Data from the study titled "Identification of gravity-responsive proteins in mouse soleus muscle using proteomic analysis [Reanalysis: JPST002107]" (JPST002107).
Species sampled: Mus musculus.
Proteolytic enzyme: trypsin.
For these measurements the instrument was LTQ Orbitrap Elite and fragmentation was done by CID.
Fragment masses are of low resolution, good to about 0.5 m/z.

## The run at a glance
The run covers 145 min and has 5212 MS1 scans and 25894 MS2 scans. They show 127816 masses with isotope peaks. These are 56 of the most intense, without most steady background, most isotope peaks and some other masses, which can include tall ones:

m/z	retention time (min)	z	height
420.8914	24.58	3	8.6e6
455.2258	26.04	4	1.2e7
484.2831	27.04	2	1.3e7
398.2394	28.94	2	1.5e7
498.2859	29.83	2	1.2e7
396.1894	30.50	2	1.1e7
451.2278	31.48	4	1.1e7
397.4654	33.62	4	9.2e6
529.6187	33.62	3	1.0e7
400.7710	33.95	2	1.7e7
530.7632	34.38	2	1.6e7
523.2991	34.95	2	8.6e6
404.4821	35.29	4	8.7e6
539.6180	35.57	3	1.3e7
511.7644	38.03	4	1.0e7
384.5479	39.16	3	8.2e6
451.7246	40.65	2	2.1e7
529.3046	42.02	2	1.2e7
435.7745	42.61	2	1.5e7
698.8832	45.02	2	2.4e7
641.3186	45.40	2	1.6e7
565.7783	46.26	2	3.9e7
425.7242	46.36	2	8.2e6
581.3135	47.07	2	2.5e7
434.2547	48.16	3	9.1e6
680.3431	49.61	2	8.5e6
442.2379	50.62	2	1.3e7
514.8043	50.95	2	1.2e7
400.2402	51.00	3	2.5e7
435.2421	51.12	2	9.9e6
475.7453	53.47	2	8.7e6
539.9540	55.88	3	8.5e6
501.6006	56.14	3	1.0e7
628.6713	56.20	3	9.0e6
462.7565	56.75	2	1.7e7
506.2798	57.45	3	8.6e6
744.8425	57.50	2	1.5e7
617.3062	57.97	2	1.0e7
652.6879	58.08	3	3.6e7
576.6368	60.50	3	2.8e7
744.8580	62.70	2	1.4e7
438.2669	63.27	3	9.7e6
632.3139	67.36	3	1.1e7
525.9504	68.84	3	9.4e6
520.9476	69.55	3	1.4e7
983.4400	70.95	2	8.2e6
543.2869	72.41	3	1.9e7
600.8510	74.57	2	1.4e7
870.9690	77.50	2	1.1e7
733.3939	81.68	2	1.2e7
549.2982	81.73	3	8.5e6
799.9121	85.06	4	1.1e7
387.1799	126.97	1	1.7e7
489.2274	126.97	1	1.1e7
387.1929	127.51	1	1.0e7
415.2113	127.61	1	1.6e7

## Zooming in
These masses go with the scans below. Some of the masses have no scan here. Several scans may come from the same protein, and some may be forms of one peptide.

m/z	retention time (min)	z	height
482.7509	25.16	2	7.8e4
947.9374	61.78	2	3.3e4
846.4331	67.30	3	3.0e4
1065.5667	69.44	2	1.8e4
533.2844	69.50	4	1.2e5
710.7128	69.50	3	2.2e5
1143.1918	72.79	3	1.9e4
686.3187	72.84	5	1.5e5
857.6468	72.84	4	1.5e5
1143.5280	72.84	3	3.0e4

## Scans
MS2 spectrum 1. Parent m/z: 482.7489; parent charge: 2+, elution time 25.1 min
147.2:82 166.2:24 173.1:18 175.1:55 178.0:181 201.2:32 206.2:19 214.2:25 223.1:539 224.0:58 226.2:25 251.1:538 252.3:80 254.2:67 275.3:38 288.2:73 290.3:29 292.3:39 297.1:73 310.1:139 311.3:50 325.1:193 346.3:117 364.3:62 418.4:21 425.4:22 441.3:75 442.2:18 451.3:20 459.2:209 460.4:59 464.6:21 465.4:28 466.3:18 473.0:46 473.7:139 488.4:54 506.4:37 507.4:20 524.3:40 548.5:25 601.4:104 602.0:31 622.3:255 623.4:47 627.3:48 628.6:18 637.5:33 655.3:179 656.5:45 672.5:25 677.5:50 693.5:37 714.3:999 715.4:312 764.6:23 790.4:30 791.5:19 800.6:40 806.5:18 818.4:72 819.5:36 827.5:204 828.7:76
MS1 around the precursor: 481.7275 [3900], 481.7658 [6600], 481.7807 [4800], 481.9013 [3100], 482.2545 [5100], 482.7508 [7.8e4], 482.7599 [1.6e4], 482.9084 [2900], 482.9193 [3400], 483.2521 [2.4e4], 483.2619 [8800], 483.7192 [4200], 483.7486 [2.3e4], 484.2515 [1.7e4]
Best candidate: HISSVMYK
P(correct): 0.99
Explained peaks:
  714.3 y6
  223.1 a2
  251.1 b2
  715.4 y6 13C
  827.5 y7
  655.3 b6
  310.1 y2
  473.7 precursor-18^2+
  147.2 y1
  828.7 y7 13C
  441.3 y3
  818.4 b7
  656.5 b6 13C
  524.3 b5
  506.4 b5-18
  819.5 b7 13C
  790.4 a7
  442.2 y3 13C

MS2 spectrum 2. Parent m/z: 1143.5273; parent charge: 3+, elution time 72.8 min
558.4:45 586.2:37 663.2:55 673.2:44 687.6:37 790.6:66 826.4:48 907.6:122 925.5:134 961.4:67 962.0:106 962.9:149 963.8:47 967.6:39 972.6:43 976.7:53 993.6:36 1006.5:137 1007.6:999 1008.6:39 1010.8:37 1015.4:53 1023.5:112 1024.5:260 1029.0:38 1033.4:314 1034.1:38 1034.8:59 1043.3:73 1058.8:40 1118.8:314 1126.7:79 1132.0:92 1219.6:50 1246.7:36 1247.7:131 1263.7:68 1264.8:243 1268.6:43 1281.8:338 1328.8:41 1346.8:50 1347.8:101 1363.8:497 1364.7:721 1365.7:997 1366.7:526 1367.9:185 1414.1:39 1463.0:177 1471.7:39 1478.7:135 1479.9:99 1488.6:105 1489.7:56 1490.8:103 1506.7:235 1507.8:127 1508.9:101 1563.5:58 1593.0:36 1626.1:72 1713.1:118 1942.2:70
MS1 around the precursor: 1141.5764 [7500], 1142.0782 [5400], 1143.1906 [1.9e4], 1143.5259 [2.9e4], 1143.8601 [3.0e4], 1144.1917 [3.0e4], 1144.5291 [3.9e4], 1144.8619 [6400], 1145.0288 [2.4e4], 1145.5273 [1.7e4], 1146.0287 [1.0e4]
Best candidate: ESEKENYLSEHC(cam)PPLHIPGSMSEVQELC(cam)K isolated at M+1
P(correct): 0.40
Close rivals: ESEKENYLSEHC(cam)PPLHIPGSMSEVQ(deam)ELC(cam)K (confidence 0.15)
Explained peaks, taking the likeliest candidate:
  1364.7 y12
  1506.7 b12
  1478.7 a12
  1507.8 b12 13C
  907.6 b15^2+
  1023.5 b17-18^2+
  1488.6 b12-18
  961.4 y17^2+
  1489.7 b12-18 13C
  586.2 b5-17
  993.6 b8

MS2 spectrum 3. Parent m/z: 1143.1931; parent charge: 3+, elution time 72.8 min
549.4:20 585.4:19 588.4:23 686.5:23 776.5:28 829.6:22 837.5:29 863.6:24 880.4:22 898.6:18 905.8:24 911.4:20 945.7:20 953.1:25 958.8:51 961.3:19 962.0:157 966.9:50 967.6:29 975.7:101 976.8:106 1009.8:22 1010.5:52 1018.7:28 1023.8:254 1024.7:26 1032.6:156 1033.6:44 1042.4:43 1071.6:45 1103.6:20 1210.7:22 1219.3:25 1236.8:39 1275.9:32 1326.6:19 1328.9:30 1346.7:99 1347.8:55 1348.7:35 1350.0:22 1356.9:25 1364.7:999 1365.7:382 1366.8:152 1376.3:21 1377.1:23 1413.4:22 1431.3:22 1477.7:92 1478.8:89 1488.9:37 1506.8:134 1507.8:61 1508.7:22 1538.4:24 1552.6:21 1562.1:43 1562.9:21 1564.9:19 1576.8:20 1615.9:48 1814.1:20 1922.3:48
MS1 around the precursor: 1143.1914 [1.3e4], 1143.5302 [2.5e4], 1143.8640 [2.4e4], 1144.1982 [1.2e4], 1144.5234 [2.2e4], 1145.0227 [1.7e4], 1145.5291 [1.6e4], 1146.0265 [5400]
Best candidate: ESEKENYLSEHC(cam)PPLHIPGSMSEVQELC(cam)K
P(correct): 0.90
Explained peaks:
  1364.7 y12
  1365.7 y12 13C
  1023.8 b17-18^2+
  1032.6 b17^2+ or y18-18^2+
  1506.8 b12
  1346.7 b11
  1477.7 y13 or y25^2+
  1507.8 b12 13C
  1347.8 b11 13C
  776.5 y6
  880.4 b7
  1210.7 y10
  1413.4 y24^2+
  1431.3 b25-18^2+
  1376.3 b24^2+
  549.4 y4

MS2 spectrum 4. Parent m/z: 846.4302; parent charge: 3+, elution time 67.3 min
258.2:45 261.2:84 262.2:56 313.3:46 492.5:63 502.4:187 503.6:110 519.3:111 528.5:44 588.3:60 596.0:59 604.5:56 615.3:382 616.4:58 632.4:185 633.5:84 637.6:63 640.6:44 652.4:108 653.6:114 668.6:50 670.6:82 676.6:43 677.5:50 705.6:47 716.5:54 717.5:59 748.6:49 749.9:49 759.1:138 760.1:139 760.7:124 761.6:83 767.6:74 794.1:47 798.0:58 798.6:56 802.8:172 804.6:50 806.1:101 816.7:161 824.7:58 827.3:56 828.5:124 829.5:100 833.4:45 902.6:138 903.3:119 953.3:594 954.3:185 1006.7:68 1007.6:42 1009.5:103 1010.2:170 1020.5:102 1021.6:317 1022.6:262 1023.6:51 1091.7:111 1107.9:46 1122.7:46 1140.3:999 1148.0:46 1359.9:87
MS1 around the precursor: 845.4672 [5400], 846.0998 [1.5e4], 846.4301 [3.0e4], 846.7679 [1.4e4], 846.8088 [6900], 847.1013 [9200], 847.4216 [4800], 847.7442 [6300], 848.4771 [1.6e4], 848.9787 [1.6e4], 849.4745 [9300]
Best candidate: SGNPYITLSSQDINN(deam)KWDTVRK
P(correct): 0.40
Close rivals: SGNPYITLSSQDIN(deam)NKWDTVRK (confidence 0.25); SGNPYITLSSQ(deam)DINNKWDTVRK (confidence 0.15)
Explained peaks, taking the likeliest candidate:
  1140.3 y19^2+
  953.3 y16^2+
  615.3 b6-17
  632.4 b6 or b12^2+
  802.8 y13^2+
  1010.2 y17^2+
  760.7 y19^3+
  828.5 b8-18
  1091.7 y18^2+
  519.3 b5
  1020.5 b10
  616.4 b6-17 13C
  798.6 y20^3+
  716.5 b7-17
  804.6 y6

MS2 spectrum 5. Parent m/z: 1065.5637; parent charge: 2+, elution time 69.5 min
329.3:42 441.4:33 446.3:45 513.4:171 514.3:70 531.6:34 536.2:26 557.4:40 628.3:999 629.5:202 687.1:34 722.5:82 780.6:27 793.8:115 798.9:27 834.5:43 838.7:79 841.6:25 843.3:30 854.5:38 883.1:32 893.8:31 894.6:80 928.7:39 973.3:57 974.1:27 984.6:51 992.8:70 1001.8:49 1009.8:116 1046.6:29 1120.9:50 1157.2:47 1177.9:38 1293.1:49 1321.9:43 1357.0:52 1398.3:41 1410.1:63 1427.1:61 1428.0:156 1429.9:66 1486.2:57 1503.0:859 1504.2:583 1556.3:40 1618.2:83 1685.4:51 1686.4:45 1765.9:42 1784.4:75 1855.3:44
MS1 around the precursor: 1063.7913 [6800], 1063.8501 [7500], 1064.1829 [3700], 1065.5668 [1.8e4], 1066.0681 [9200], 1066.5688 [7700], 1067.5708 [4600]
Best candidate: LRKDDPIGNLNTAFEVAEK
P(correct): 0.99
Explained peaks:
  628.3 b5
  1503.0 y14
  1504.2 y14 13C
  629.5 b5 13C
  513.4 b4
  1009.8 b9
  793.8 y7
  1618.2 y15
  722.5 y6
  894.6 y8
  838.7 b7
  514.3 b4 13C
  446.3 y4
  1855.3 b17
  329.3 y3-18

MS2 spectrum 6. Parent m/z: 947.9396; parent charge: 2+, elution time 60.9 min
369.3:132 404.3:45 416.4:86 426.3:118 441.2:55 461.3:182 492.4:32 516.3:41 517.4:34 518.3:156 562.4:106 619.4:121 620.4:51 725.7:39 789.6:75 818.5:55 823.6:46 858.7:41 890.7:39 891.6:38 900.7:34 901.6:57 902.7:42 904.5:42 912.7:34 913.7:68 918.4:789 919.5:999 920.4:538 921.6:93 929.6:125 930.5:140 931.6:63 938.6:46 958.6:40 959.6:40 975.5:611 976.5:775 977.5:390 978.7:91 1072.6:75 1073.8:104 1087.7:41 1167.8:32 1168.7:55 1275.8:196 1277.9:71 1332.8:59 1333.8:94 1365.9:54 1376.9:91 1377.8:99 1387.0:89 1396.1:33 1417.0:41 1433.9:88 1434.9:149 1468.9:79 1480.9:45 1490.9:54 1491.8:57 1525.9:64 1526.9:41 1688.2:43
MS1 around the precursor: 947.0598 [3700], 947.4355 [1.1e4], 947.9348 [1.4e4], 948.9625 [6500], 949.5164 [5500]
Best candidate: none found

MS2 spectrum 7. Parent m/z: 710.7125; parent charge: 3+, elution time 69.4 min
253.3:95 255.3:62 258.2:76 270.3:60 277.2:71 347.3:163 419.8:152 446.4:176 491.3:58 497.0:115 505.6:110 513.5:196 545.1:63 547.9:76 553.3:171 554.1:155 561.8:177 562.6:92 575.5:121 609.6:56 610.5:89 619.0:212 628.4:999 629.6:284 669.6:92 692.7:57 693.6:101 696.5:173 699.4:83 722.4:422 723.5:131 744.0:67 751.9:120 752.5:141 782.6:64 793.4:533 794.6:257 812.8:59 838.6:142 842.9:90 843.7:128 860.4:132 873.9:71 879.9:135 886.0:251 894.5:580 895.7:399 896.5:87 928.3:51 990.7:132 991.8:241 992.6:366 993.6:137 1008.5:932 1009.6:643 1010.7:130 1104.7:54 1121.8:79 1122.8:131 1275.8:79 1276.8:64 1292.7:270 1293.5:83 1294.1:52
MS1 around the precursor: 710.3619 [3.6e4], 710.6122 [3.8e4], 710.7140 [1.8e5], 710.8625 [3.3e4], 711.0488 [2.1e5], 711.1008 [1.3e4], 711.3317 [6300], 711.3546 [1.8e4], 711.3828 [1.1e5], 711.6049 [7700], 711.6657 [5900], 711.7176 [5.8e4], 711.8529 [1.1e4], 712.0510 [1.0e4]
The same neutral mass as scan 5, at another charge and at about the same time. Recurring here: that scan's b4, b5, b7, y4, y6, y7 and y8.
Best candidate: LRKDDPIGNLNTAFEVAEK
P(correct): 0.99
Explained peaks:
  628.4 b5
  1008.5 y9
  894.5 y8
  793.4 y7
  722.4 y6
  992.6 b18^2+
  629.6 b5 13C
  1292.7 y12
  513.5 b4
  446.4 y4
  347.3 y3
  419.8 b7^2+
  838.6 b7
  1122.8 b10
  723.5 y6 13C
  575.5 y5
  751.9 y14^2+
  505.6 b9^2+
  253.3 b2-17
  669.6 b12^2+
  842.9 b15^2+
  1121.8 y10
  258.2 y2-18
  270.3 b2
  609.6 y11-18^2+
  928.3 b17^2+

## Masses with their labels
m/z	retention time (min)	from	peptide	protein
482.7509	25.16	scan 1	HISSVMYK	Neb
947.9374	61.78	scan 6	not assigned	-
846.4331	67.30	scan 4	SGNPYITLSSQDINN(deam)KWDTVRK (site uncertain)	Actn3
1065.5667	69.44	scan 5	LRKDDPIGNLNTAFEVAEK	Actn3
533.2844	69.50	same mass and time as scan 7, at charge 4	LRKDDPIGNLNTAFEVAEK	Actn3
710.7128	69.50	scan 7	LRKDDPIGNLNTAFEVAEK	Actn3
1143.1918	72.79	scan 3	ESEKENYLSEHC(cam)PPLHIPGSMSEVQELC(cam)K	Tnni2
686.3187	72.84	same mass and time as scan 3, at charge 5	ESEKENYLSEHC(cam)PPLHIPGSMSEVQELC(cam)K	Tnni2
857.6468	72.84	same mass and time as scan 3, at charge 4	ESEKENYLSEHC(cam)PPLHIPGSMSEVQELC(cam)K	Tnni2
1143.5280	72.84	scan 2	ESEKENYLSEHC(cam)PPLHIPGSMSEVQELC(cam)K isolated at M+1 (only a guess)	Tnni2, if the peptide is right

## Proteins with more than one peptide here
- Scans 4, 5 and 7: 2 peptides of Alpha-actinin-3 (Actn3, O88990). These scans cover residues 209-227 and 601-622 of its 900 residues.